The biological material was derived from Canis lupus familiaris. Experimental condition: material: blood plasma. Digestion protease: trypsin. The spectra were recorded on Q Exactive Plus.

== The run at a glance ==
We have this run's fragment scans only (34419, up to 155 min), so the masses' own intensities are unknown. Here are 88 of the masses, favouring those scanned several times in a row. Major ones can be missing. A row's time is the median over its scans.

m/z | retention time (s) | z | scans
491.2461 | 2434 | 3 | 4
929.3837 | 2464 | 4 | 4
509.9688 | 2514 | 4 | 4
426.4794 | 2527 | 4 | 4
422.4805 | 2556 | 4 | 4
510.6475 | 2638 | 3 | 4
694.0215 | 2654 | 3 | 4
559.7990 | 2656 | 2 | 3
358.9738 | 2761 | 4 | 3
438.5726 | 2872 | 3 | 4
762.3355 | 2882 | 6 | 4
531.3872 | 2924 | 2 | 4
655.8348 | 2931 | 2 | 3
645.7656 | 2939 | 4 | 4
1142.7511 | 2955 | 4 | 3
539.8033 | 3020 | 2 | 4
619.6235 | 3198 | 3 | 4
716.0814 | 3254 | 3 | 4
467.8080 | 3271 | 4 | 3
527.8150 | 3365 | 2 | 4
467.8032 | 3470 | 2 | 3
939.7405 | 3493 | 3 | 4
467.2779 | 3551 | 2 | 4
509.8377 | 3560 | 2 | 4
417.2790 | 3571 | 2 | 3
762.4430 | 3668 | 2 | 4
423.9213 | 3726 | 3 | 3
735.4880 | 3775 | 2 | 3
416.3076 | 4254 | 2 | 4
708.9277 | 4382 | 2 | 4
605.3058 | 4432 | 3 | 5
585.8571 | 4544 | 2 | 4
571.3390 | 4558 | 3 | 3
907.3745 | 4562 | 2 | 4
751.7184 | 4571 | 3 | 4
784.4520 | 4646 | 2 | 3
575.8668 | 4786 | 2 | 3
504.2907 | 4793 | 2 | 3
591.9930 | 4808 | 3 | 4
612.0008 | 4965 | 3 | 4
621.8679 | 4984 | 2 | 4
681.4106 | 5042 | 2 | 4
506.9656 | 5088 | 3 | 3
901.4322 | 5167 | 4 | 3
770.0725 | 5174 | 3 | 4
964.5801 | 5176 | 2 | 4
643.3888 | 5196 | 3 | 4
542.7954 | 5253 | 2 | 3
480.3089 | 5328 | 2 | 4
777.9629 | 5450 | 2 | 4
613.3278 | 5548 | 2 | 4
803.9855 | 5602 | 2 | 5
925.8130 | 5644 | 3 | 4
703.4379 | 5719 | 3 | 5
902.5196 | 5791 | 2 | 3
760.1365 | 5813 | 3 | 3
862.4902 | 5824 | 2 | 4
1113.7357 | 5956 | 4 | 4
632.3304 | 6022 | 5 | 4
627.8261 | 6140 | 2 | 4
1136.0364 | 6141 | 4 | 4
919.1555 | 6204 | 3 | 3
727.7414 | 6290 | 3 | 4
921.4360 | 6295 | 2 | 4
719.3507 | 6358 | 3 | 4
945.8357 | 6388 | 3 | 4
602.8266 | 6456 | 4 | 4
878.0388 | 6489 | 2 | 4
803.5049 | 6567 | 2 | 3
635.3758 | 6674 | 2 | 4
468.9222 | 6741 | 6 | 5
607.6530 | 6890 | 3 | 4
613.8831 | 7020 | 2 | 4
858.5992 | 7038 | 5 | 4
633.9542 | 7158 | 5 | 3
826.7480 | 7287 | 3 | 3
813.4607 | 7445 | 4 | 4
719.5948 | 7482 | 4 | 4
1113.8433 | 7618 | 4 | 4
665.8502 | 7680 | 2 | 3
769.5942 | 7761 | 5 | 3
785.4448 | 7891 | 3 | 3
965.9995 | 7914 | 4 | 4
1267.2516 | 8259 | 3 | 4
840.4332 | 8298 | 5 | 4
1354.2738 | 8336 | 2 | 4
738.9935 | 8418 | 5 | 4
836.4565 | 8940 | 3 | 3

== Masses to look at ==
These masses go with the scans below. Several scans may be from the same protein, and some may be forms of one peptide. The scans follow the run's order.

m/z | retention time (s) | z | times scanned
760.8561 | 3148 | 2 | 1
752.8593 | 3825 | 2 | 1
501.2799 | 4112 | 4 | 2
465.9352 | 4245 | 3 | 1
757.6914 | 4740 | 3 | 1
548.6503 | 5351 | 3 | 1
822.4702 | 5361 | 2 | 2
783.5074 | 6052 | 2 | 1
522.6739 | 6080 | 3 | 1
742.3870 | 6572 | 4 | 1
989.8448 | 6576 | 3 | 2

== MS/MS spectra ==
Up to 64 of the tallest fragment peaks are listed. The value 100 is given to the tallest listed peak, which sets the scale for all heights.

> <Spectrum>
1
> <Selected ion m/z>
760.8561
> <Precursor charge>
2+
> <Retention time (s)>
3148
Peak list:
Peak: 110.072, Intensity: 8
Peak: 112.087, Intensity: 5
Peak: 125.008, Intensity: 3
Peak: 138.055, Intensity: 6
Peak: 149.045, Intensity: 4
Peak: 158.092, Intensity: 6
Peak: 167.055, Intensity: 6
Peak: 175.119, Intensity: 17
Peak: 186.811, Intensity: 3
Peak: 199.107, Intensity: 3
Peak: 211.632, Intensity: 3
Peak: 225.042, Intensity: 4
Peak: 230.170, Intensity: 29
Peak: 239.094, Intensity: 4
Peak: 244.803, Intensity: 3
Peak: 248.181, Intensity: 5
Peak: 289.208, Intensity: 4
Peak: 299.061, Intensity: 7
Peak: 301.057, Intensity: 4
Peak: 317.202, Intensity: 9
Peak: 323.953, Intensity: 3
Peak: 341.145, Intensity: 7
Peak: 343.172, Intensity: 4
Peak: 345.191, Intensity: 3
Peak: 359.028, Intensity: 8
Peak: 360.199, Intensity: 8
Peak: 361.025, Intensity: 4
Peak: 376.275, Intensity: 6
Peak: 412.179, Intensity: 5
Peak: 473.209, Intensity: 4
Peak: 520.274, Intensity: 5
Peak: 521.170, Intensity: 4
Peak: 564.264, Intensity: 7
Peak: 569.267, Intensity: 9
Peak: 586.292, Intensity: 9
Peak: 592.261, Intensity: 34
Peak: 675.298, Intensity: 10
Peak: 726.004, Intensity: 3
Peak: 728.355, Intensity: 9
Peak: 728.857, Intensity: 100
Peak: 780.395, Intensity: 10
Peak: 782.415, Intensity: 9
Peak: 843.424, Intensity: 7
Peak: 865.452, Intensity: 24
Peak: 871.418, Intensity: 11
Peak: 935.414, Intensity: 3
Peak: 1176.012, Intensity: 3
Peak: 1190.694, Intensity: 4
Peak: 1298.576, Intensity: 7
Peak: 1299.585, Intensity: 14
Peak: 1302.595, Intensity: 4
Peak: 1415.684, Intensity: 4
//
Peptide call: (+229.16)-SC(+57.02)DM(+15.99)PVPENAR
Match probability: 0.99
Protein: Complement factor H (CFH, A0A8C0S2A6)
Identified fragments: 112.09 = R-NH3 immonium, 158.09 = y1-NH3, 175.12 = y1, 230.17 = whole tag, 289.21 = a1, 317.20 = b1, 341.15 = internal PEN, 343.17 = y3-NH3, 360.20 = y3, 412.18 = internal PENA, 564.26 = a3, 569.27 = y5-NH3, 586.29 = y5, 592.26 = b3, 675.30 = b4-CH4SO, 728.86 = parent-CH4SO++, 782.42 = y7, 865.45 = y8-CH4SO, 871.42 = b6-CH4SO, 935.41 = b6

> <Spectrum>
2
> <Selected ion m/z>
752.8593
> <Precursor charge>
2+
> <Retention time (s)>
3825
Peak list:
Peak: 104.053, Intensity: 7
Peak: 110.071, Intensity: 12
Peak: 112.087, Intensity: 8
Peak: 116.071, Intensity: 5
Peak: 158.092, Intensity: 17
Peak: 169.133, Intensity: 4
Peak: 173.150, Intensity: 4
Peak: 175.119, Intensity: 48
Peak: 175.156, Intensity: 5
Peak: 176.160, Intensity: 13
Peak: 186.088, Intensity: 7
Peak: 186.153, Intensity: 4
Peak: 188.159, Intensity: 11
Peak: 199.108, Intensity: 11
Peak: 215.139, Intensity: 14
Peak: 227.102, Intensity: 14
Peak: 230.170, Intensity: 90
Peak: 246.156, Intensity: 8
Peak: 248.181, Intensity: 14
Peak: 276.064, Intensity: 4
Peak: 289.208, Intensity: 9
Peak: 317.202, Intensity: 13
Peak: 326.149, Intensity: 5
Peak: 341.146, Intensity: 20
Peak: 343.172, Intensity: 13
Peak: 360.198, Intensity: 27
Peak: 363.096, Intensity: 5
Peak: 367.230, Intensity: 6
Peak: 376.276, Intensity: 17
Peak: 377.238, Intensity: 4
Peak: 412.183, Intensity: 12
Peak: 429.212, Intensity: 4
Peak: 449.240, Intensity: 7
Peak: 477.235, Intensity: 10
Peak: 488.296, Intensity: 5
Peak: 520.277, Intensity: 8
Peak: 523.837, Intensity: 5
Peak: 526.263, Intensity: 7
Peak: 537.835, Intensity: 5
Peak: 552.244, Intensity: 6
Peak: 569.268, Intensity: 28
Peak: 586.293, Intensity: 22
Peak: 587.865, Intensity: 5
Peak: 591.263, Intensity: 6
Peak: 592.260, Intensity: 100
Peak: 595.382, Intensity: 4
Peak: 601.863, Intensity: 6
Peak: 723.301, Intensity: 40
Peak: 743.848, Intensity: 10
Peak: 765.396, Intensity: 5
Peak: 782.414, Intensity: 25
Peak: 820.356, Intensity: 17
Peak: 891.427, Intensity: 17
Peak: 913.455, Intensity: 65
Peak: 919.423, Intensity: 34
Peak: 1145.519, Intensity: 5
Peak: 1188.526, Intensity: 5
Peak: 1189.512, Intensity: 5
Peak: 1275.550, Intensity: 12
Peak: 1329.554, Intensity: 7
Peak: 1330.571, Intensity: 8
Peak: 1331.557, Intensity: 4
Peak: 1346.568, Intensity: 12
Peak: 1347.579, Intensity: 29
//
Against scan 1, the neutral mass is about 15.99 Da lighter. Shared peaks include scan 1's b1, b3, y1, y3, y5 and y7. Shifted by that mass: scan 1's b6 to 919.42.
Peptide call: (+229.16)-SC(+57.02)DMPVPENAR
Match probability: 0.99
Protein: Complement factor H (CFH, A0A8C0S2A6)
Identified fragments: 104.05 = M immonium, 112.09 = R-NH3 immonium, 158.09 = y1-NH3, 175.12 = y1, 186.09 = internal NA, 199.11 = internal PE-CO, 227.10 = internal PE, 230.17 = whole tag, 246.16 = y2, 276.06 = internal C(+57.02)D, 289.21 = a1, 317.20 = b1, 341.15 = internal PEN, 343.17 = y3-NH3, 360.20 = y3, 412.18 = internal PENA, 449.24 = a2, 477.24 = b2, 569.27 = y5-NH3, 586.29 = y5, 592.26 = b3, 723.30 = b4, 743.85 = parent-H2O++, 765.40 = y7-NH3, 782.41 = y7, 820.36 = b5, 891.43 = a6, 913.46 = y8, 919.42 = b6, 1145.52 = b8, 1188.53 = y10

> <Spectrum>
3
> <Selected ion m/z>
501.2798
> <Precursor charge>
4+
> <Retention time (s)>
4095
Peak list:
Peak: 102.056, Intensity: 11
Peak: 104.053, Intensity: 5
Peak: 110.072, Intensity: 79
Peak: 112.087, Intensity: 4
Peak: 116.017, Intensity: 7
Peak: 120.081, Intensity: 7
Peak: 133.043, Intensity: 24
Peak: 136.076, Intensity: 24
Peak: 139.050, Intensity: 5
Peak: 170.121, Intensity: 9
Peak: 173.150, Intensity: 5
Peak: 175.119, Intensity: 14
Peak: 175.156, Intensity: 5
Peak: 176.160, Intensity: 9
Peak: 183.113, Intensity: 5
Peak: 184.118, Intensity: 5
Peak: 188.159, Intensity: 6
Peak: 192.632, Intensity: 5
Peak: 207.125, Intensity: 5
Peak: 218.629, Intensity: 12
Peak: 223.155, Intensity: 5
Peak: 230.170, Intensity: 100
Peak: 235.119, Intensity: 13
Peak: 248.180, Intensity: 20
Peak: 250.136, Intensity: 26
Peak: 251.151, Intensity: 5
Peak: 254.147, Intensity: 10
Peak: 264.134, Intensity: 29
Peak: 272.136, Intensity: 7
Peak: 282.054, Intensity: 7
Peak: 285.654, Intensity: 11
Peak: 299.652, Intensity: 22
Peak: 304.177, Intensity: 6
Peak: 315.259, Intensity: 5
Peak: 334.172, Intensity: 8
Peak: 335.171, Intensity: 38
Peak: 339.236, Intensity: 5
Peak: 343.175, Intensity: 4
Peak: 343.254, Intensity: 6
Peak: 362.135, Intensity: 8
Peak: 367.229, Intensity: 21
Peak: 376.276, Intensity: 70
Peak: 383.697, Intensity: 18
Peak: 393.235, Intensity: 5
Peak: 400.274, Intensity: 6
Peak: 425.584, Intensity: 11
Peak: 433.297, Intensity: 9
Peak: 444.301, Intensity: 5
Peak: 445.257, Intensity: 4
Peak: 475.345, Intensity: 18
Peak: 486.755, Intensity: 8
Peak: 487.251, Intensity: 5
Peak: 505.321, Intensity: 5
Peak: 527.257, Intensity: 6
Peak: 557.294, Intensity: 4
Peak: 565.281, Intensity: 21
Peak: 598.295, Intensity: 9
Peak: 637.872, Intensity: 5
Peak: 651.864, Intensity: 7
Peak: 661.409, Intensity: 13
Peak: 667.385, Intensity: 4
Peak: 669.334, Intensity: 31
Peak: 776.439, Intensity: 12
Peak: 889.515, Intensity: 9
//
Peptide call: (+229.16)-HC(+57.02)AAPPHLLN(+0.98)GEVK(+229.16)
Match probability: 0.99
Protein: Complement factor H (CFH, A0A8C0S2A6)
Identified fragments: 102.06 = E immonium, 110.07 = H immonium, 133.04 = C(cam) immonium, 184.12 = b1++, 207.13 = internal PH-CO, 223.16 = internal HL-CO, 230.17 = whole tag, 235.12 = internal PH, 251.15 = internal HL, 264.13 = b2++, 299.65 = b3++, 334.17 = b7+++, 335.17 = b4++, 339.24 = a1, 367.23 = b1, 376.28 = y1, 383.70 = b5++, 445.26 = internal PPHL, 475.35 = y2, 527.26 = b2, 557.29 = b8++, 598.30 = b3, 661.41 = y4, 667.39 = y10++, 669.33 = b4, 776.44 = y5, 889.52 = y6

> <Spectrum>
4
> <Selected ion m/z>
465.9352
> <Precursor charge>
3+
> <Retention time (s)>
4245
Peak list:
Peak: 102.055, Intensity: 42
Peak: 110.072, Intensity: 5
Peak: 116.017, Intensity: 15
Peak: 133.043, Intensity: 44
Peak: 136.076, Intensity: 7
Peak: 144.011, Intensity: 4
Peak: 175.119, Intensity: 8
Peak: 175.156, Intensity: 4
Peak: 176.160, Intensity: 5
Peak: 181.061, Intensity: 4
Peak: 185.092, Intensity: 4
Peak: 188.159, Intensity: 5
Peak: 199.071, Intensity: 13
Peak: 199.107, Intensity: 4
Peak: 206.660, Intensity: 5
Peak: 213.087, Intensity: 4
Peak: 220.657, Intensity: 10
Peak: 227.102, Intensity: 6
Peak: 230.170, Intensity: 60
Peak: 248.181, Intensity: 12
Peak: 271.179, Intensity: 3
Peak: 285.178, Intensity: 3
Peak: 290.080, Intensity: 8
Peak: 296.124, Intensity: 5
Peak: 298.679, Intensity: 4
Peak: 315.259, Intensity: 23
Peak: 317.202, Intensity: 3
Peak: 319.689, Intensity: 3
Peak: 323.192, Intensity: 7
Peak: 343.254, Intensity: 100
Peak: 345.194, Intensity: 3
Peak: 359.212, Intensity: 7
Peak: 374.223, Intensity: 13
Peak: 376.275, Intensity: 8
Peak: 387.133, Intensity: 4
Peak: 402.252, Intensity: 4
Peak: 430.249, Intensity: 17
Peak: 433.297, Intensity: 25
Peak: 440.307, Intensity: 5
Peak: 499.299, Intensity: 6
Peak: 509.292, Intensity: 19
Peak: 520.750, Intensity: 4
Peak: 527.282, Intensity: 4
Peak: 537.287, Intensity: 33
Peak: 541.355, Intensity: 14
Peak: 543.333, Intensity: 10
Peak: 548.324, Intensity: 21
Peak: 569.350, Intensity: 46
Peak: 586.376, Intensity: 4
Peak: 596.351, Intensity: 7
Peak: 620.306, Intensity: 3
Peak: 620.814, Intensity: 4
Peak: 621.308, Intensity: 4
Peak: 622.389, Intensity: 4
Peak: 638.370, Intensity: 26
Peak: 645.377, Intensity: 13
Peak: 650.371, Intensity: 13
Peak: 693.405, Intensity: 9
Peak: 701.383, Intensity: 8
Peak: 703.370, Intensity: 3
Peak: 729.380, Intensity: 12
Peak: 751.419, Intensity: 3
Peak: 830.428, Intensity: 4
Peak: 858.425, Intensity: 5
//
Peptide call: (+229.16)-SGYLTPDGK(+229.16)
Match probability: 0.98
Protein: Complement factor H (CFH, A0A8C0S2A6)
Identified fragments: 136.08 = Y immonium, 230.17 = whole tag, 317.20 = b1, 323.19 = y4++, 374.22 = b2, 376.28 = y1, 433.30 = y2, 509.29 = a3, 537.29 = b3, 548.32 = y3, 645.38 = y4, 650.37 = b4, 751.42 = b5

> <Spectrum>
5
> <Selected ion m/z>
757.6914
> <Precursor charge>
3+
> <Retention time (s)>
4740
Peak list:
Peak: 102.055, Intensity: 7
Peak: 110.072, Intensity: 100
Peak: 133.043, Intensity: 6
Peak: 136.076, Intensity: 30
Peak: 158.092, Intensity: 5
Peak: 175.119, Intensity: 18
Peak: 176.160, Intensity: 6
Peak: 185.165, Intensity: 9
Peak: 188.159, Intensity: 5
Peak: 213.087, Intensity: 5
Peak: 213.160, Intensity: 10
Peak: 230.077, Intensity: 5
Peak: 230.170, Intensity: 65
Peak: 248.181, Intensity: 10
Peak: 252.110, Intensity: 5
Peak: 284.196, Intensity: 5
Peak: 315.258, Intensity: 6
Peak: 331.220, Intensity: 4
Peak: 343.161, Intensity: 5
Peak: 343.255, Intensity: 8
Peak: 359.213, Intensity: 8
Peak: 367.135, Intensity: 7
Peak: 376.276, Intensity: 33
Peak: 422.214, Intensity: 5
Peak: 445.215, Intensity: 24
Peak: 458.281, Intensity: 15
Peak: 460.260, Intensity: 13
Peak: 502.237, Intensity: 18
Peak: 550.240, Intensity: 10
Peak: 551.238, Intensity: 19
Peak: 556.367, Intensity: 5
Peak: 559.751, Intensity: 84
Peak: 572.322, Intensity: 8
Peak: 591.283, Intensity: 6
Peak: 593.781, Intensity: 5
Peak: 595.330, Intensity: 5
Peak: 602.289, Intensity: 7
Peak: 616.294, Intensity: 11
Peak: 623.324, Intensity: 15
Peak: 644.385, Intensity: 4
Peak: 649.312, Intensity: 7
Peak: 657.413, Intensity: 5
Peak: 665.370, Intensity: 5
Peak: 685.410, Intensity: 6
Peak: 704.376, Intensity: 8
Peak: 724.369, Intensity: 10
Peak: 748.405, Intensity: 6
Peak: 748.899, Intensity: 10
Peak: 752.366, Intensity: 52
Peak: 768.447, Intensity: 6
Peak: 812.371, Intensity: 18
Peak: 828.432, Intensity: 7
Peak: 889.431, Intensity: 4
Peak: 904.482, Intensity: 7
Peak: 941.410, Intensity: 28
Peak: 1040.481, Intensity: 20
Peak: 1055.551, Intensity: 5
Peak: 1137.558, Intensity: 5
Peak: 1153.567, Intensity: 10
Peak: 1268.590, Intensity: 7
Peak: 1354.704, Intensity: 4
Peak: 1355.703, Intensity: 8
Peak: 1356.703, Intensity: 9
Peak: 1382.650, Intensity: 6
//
Peptide call: (+229.16)-ETYEHNDLVEYVC(+57.02)NTR
Match probability: 0.99
Protein: Complement factor H (CFH, A0A8C0S2A6)
Identified fragments: 102.06 = E immonium, 110.07 = H immonium, 133.04 = C(cam) immonium, 136.08 = Y immonium, 158.09 = y1-NH3, 175.12 = y1, 185.17 = internal LV-CO, 213.16 = internal LV, 230.08 = internal ND, 230.17 = whole tag, 252.11 = internal HN, 331.22 = a1, 343.16 = internal NDL, 359.21 = b1, 367.14 = internal HND, 445.22 = b5++, 460.26 = b2, 502.24 = b6++, 550.24 = y4, 551.24 = b7-NH3++, 559.75 = b7++, 595.33 = a3, 616.29 = b8++, 623.32 = b3, 649.31 = y5, 724.37 = a4, 752.37 = b4, 812.37 = y6, 889.43 = b5, 941.41 = y7, 1040.48 = y8, 1153.57 = y9, 1268.59 = y10

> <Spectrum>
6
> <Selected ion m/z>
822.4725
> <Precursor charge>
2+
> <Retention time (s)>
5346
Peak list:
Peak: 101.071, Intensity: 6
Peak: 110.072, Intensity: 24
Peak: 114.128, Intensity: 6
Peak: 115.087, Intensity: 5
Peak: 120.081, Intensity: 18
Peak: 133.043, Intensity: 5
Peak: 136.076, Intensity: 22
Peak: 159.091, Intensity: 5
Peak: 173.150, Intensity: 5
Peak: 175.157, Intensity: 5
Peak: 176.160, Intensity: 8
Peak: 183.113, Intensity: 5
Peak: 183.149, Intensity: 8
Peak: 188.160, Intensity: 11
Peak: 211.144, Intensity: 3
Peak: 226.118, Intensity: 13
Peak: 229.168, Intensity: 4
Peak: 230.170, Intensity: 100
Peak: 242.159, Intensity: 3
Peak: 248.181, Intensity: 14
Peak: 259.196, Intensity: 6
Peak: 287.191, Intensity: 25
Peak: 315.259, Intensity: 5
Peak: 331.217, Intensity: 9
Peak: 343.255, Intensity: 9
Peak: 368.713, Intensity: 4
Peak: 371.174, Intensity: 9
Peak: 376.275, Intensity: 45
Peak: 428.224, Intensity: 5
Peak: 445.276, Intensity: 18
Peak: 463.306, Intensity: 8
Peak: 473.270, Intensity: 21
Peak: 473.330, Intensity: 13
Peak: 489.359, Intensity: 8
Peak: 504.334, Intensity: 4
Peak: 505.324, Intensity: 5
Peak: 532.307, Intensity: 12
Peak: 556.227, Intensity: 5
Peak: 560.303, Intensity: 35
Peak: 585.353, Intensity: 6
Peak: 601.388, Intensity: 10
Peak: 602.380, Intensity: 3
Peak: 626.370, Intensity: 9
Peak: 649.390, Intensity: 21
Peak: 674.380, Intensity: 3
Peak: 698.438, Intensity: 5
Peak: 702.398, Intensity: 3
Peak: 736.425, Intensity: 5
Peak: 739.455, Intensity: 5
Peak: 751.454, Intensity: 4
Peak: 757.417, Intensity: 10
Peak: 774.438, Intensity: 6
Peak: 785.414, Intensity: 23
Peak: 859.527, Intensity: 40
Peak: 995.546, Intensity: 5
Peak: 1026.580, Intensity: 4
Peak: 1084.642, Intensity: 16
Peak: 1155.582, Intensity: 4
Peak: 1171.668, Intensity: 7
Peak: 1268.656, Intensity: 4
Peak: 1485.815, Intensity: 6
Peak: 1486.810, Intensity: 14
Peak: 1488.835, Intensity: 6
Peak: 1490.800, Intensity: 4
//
Peptide call: (+229.16)-GWSPQPIC(+57.02)IK(+229.16)
Match probability: 0.99
Protein: Complement factor H (CFH, A0A8C0S2A6)
Identified fragments: 101.07 = Q immonium, 133.04 = C(cam) immonium, 159.09 = W immonium, 183.15 = internal PI-CO, 211.14 = internal PI, 226.12 = internal PQ, 230.17 = whole tag, 259.20 = a1, 287.19 = b1, 371.17 = internal WSP, 376.28 = y1, 445.28 = a2, 473.27 = b2, 489.36 = y2, 532.31 = a3, 560.30 = b3, 649.39 = y3, 757.42 = a5, 785.41 = b5, 859.53 = y5, 995.55 = b7, 1084.64 = y7, 1155.58 = b8, 1171.67 = y8, 1268.66 = b9

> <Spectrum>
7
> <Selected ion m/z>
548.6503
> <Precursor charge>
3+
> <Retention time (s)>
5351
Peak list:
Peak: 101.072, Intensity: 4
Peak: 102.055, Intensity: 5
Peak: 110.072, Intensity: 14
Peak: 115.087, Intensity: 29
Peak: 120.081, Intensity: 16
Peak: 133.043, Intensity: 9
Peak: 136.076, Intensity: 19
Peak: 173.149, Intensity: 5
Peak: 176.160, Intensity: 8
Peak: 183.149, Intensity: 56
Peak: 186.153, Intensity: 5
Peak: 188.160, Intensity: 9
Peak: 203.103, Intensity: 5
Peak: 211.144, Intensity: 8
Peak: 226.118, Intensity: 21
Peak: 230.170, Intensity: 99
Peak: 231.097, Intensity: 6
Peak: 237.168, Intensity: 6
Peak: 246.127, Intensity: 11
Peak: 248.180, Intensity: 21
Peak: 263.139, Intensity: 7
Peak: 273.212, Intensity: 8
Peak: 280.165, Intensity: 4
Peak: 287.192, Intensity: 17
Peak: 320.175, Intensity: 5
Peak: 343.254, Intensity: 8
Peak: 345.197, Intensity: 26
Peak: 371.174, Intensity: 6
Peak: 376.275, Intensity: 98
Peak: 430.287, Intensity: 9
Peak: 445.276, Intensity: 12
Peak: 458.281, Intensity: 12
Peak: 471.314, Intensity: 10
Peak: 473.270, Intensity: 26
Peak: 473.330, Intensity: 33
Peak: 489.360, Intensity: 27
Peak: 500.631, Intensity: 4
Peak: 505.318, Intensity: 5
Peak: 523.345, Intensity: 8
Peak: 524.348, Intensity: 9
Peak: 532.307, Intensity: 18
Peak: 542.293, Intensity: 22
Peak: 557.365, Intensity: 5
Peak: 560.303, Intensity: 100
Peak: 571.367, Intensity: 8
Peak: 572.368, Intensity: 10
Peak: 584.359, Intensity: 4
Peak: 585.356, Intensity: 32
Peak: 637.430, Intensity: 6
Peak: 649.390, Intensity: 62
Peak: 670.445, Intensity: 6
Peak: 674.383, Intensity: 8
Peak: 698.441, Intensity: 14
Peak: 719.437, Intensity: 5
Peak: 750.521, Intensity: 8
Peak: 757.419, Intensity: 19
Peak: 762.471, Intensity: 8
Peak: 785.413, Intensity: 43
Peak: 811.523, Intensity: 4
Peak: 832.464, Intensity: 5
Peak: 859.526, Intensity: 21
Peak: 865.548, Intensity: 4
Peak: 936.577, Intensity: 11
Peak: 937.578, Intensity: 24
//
The same neutral mass as scan 6, at another charge and at about the same time. The peaks in common include that scan's b1, b2, b3, b5, y1, y2, y3 and y5.
Peptide call: (+229.16)-GWSPQPIC(+57.02)IK(+229.16)
Match probability: 0.99
Protein: Complement factor H (CFH, A0A8C0S2A6)
Identified fragments: 101.07 = Q immonium, 133.04 = C(cam) immonium, 230.17 = whole tag, 287.19 = b1, 371.17 = internal WSP, 376.28 = y1, 445.28 = a2, 473.27 = b2, 489.36 = y2, 532.31 = a3, 542.29 = b3-H2O, 560.30 = b3, 649.39 = y3, 757.42 = a5, 762.47 = y4, 785.41 = b5, 859.53 = y5

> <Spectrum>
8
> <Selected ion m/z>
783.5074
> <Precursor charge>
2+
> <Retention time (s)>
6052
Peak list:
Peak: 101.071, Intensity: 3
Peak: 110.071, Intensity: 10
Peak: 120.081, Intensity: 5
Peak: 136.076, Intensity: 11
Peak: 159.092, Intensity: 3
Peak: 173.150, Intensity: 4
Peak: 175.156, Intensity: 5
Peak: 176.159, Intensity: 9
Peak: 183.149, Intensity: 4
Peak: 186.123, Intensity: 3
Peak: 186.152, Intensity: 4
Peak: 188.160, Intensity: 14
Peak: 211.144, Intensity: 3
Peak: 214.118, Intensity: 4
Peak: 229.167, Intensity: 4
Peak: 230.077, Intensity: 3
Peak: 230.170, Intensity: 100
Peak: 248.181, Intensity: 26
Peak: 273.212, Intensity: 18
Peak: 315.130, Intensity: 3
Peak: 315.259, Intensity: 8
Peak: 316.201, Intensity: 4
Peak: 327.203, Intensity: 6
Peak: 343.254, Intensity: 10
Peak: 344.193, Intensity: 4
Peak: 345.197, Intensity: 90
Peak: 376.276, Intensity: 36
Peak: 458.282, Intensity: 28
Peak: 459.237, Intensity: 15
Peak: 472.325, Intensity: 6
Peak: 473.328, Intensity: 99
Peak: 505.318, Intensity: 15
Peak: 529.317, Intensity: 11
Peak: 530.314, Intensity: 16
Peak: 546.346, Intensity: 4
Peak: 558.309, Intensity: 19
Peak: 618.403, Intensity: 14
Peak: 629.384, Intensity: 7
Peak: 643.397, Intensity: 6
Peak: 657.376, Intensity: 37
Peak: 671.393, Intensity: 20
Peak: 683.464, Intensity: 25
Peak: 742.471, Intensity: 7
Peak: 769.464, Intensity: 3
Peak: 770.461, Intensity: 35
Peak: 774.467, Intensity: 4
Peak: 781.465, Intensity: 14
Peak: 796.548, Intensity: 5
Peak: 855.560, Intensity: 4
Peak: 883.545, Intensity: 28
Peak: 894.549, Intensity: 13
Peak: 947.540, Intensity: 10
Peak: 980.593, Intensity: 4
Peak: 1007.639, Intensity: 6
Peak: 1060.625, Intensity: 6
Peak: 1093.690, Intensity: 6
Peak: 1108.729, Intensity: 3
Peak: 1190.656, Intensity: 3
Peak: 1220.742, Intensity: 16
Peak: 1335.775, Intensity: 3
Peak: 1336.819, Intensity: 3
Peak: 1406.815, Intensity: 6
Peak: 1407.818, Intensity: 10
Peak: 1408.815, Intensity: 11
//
Peptide call: (+229.16)-IDAQLLPIPK(+229.16)
Match probability: 0.99
Protein: Complement factor H (CFH, A0A8C0S2A6)
Identified fragments: 101.07 = Q immonium, 230.17 = whole tag, 315.13 = internal DAQ, 315.26 = a1, 343.25 = b1, 376.28 = y1, 458.28 = b2, 473.33 = y2, 529.32 = b3, 629.38 = a4, 657.38 = b4, 683.46 = y4, 742.47 = a5, 770.46 = b5, 796.55 = y5, 883.55 = b6, 980.59 = b7, 1093.69 = b8, 1108.73 = y8

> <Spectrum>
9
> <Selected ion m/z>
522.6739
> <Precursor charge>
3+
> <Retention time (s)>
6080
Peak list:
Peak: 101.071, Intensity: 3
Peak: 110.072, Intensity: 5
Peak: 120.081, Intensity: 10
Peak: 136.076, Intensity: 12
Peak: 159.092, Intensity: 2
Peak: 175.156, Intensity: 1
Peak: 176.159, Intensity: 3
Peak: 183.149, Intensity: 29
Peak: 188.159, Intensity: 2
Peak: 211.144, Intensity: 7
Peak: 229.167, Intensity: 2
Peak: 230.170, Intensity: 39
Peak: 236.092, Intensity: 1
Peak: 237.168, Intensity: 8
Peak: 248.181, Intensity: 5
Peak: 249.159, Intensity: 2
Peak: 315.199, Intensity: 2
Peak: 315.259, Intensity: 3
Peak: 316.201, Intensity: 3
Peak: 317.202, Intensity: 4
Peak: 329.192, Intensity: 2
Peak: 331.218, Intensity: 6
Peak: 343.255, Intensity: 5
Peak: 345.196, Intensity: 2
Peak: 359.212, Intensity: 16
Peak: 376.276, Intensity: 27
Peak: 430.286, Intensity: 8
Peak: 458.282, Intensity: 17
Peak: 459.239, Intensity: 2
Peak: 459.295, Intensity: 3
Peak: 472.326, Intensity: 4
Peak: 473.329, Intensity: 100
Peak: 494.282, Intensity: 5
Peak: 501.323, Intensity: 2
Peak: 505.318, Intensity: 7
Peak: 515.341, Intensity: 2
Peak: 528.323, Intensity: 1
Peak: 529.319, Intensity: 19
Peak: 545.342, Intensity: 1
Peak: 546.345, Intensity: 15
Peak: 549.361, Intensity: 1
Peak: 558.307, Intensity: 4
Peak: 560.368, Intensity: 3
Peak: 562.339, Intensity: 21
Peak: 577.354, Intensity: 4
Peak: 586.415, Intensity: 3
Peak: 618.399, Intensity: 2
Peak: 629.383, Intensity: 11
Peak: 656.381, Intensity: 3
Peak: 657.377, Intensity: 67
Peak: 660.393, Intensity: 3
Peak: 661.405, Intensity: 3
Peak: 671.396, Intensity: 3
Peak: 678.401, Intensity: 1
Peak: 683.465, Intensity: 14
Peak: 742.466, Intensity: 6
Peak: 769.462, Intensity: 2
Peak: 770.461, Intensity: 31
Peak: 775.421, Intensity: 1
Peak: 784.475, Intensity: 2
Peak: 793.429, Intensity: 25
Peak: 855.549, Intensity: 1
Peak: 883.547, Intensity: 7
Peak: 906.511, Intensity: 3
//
The same neutral mass as scan 8, in a different charge state and at about the same time. Recurring here: scan 8's b2, b3, b4, b5, b6, y1, y2 and y4.
Peptide call: (+229.16)-IDAQLLPIPK(+229.16)
Match probability: 0.99
Protein: Complement factor H (CFH, A0A8C0S2A6)
Identified fragments: 101.07 = Q immonium, 183.15 = internal LP-CO, 211.14 = internal LP, 230.17 = whole tag, 237.17 = y2++, 315.26 = a1, 343.26 = b1, 376.28 = y1, 430.29 = a2, 458.28 = b2, 473.33 = y2, 501.32 = a3, 529.32 = b3, 586.42 = y3, 629.38 = a4, 657.38 = b4, 683.47 = y4, 742.47 = a5, 770.46 = b5, 855.55 = a6, 883.55 = b6

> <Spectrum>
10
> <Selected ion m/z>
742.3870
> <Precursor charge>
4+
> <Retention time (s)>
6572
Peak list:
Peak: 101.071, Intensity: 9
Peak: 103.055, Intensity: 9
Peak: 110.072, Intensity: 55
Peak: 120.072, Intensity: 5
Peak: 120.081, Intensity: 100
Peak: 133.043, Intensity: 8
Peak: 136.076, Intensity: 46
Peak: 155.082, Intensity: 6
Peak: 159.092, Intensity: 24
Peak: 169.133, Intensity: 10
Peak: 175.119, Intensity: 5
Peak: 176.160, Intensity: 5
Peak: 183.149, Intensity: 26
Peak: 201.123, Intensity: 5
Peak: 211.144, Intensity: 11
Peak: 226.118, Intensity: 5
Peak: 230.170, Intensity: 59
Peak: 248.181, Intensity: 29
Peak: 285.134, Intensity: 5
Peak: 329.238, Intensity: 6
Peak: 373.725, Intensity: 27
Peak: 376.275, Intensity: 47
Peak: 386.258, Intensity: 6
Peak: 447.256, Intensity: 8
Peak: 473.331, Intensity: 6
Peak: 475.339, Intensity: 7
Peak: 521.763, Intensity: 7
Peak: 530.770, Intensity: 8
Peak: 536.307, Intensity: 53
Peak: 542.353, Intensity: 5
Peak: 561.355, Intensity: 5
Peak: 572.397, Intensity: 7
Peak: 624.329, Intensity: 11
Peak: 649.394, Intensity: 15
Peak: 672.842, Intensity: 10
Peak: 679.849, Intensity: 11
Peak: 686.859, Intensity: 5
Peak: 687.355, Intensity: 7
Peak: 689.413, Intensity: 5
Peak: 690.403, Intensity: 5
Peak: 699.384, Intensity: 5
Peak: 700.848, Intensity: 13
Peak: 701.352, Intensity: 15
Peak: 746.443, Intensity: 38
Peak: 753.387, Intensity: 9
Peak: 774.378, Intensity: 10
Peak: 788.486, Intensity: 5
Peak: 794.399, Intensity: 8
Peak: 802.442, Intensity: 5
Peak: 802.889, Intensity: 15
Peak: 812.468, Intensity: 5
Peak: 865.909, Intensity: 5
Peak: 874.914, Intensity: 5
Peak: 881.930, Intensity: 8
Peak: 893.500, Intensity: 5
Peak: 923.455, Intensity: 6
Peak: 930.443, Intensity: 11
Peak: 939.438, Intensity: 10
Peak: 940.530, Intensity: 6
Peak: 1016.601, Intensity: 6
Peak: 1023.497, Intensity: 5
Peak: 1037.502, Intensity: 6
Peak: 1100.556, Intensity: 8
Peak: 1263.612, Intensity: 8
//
Peptide call: (+229.16)-VGPESIQC(+57.02)YHFGWSPVFPIC(+57.02)K(+229.16)
Match probability: 0.99
Protein: Complement factor H (CFH, A0A8C0S2A6)
Identified fragments: 101.07 = Q immonium, 110.07 = H immonium, 120.08 = F immonium, 133.04 = C(cam) immonium, 136.08 = Y immonium, 155.08 = internal GP, 159.09 = W immonium, 183.15 = internal PI-CO, 201.12 = internal SI, 211.14 = internal PI, 230.17 = whole tag, 285.13 = internal HF, 329.24 = b1, 373.73 = y4++, 376.28 = y1, 386.26 = b2, 447.26 = y5++, 536.31 = y2, 649.39 = y3, 699.38 = b5, 700.85 = b10++, 701.35 = b10++ isotope, 746.44 = y4, 774.38 = b11++, 802.89 = b12++, 812.47 = b6, 893.50 = y5, 930.44 = b14-H2O++, 939.44 = b14++, 940.53 = b7, 1037.50 = b16++, 1100.56 = b8, 1263.61 = b9

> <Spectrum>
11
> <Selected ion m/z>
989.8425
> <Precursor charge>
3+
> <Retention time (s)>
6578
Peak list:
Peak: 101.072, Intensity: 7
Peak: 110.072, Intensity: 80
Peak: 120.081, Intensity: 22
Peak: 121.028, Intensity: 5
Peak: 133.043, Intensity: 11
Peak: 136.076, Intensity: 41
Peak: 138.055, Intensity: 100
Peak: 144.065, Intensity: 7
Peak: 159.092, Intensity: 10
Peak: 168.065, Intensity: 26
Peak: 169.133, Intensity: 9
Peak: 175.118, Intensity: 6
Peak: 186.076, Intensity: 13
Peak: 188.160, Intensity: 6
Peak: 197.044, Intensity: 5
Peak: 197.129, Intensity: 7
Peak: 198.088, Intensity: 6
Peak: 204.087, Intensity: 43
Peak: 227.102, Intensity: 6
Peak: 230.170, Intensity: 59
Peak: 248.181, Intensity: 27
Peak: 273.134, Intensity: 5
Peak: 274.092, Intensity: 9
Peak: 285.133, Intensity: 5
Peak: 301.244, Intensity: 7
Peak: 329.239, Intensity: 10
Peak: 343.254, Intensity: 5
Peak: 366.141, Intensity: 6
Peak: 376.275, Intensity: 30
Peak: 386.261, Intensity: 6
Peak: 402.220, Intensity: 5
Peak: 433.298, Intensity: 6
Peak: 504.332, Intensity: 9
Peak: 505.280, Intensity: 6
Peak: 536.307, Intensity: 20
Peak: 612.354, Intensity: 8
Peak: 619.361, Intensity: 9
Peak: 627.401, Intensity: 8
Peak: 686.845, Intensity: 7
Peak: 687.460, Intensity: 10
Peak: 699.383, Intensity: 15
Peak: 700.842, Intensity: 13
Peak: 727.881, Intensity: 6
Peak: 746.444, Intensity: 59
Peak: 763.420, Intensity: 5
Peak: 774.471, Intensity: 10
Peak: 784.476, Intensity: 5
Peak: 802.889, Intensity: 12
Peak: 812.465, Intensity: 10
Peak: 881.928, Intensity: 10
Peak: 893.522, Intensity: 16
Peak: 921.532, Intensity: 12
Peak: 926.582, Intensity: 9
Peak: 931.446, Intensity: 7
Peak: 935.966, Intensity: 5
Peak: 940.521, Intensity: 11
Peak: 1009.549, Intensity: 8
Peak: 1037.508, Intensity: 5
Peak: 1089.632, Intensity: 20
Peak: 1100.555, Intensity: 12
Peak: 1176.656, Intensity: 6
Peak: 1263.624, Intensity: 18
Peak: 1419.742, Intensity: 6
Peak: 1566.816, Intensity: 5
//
Peptide call: (+229.16)-VGPESIQC(+57.02)YHFGWSPVFPIC(+57.02)K(+229.16) at M+1
Match probability: 0.99
Protein: Complement factor H (CFH, A0A8C0S2A6)
Identified fragments: 101.07 = Q immonium, 110.07 = H immonium, 120.08 = F immonium, 133.04 = C(cam) immonium, 136.08 = Y immonium, 159.09 = W immonium, 169.13 = internal PV-CO, 197.13 = internal PV, 227.10 = internal PE, 230.17 = whole tag, 285.13 = internal HF, 301.24 = a1, 329.24 = b1, 376.28 = y1, 386.26 = b2, 536.31 = y2, 612.35 = b4, 699.38 = b5, 700.84 = b10++, 746.44 = y4, 784.48 = a6, 802.89 = b12++, 812.47 = b6, 893.52 = y5, 940.52 = b7, 1037.51 = b16++, 1089.63 = y7, 1100.56 = b8, 1176.66 = y8, 1263.62 = b9, 1419.74 = y10, 1566.82 = y11

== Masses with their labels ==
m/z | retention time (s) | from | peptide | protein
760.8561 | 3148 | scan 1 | (+229.16)-SC(+57.02)DM(+15.99)PVPENAR | CFH
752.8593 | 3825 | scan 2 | (+229.16)-SC(+57.02)DMPVPENAR | CFH
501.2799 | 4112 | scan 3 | (+229.16)-HC(+57.02)AAPPHLLN(+0.98)GEVK(+229.16) | CFH
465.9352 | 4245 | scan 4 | (+229.16)-SGYLTPDGK(+229.16) | CFH
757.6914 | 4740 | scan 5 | (+229.16)-ETYEHNDLVEYVC(+57.02)NTR | CFH
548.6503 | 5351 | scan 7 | (+229.16)-GWSPQPIC(+57.02)IK(+229.16) | CFH
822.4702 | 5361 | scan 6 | (+229.16)-GWSPQPIC(+57.02)IK(+229.16) | CFH
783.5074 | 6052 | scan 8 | (+229.16)-IDAQLLPIPK(+229.16) | CFH
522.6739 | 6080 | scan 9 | (+229.16)-IDAQLLPIPK(+229.16) | CFH
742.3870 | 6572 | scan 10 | (+229.16)-VGPESIQC(+57.02)YHFGWSPVFPIC(+57.02)K(+229.16) | CFH
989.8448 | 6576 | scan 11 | (+229.16)-VGPESIQC(+57.02)YHFGWSPVFPIC(+57.02)K(+229.16) at M+1 | CFH

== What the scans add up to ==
- Scans 1, 2, 3, 4, 5, 6, 7, 8, 9, 10 and 11: 7 peptides of Complement factor H (CFH, A0A8C0S2A6). These scans cover residues 476-484, 495-515, 570-579, 600-620, 625-638 and 643-658 of its 1233 residues.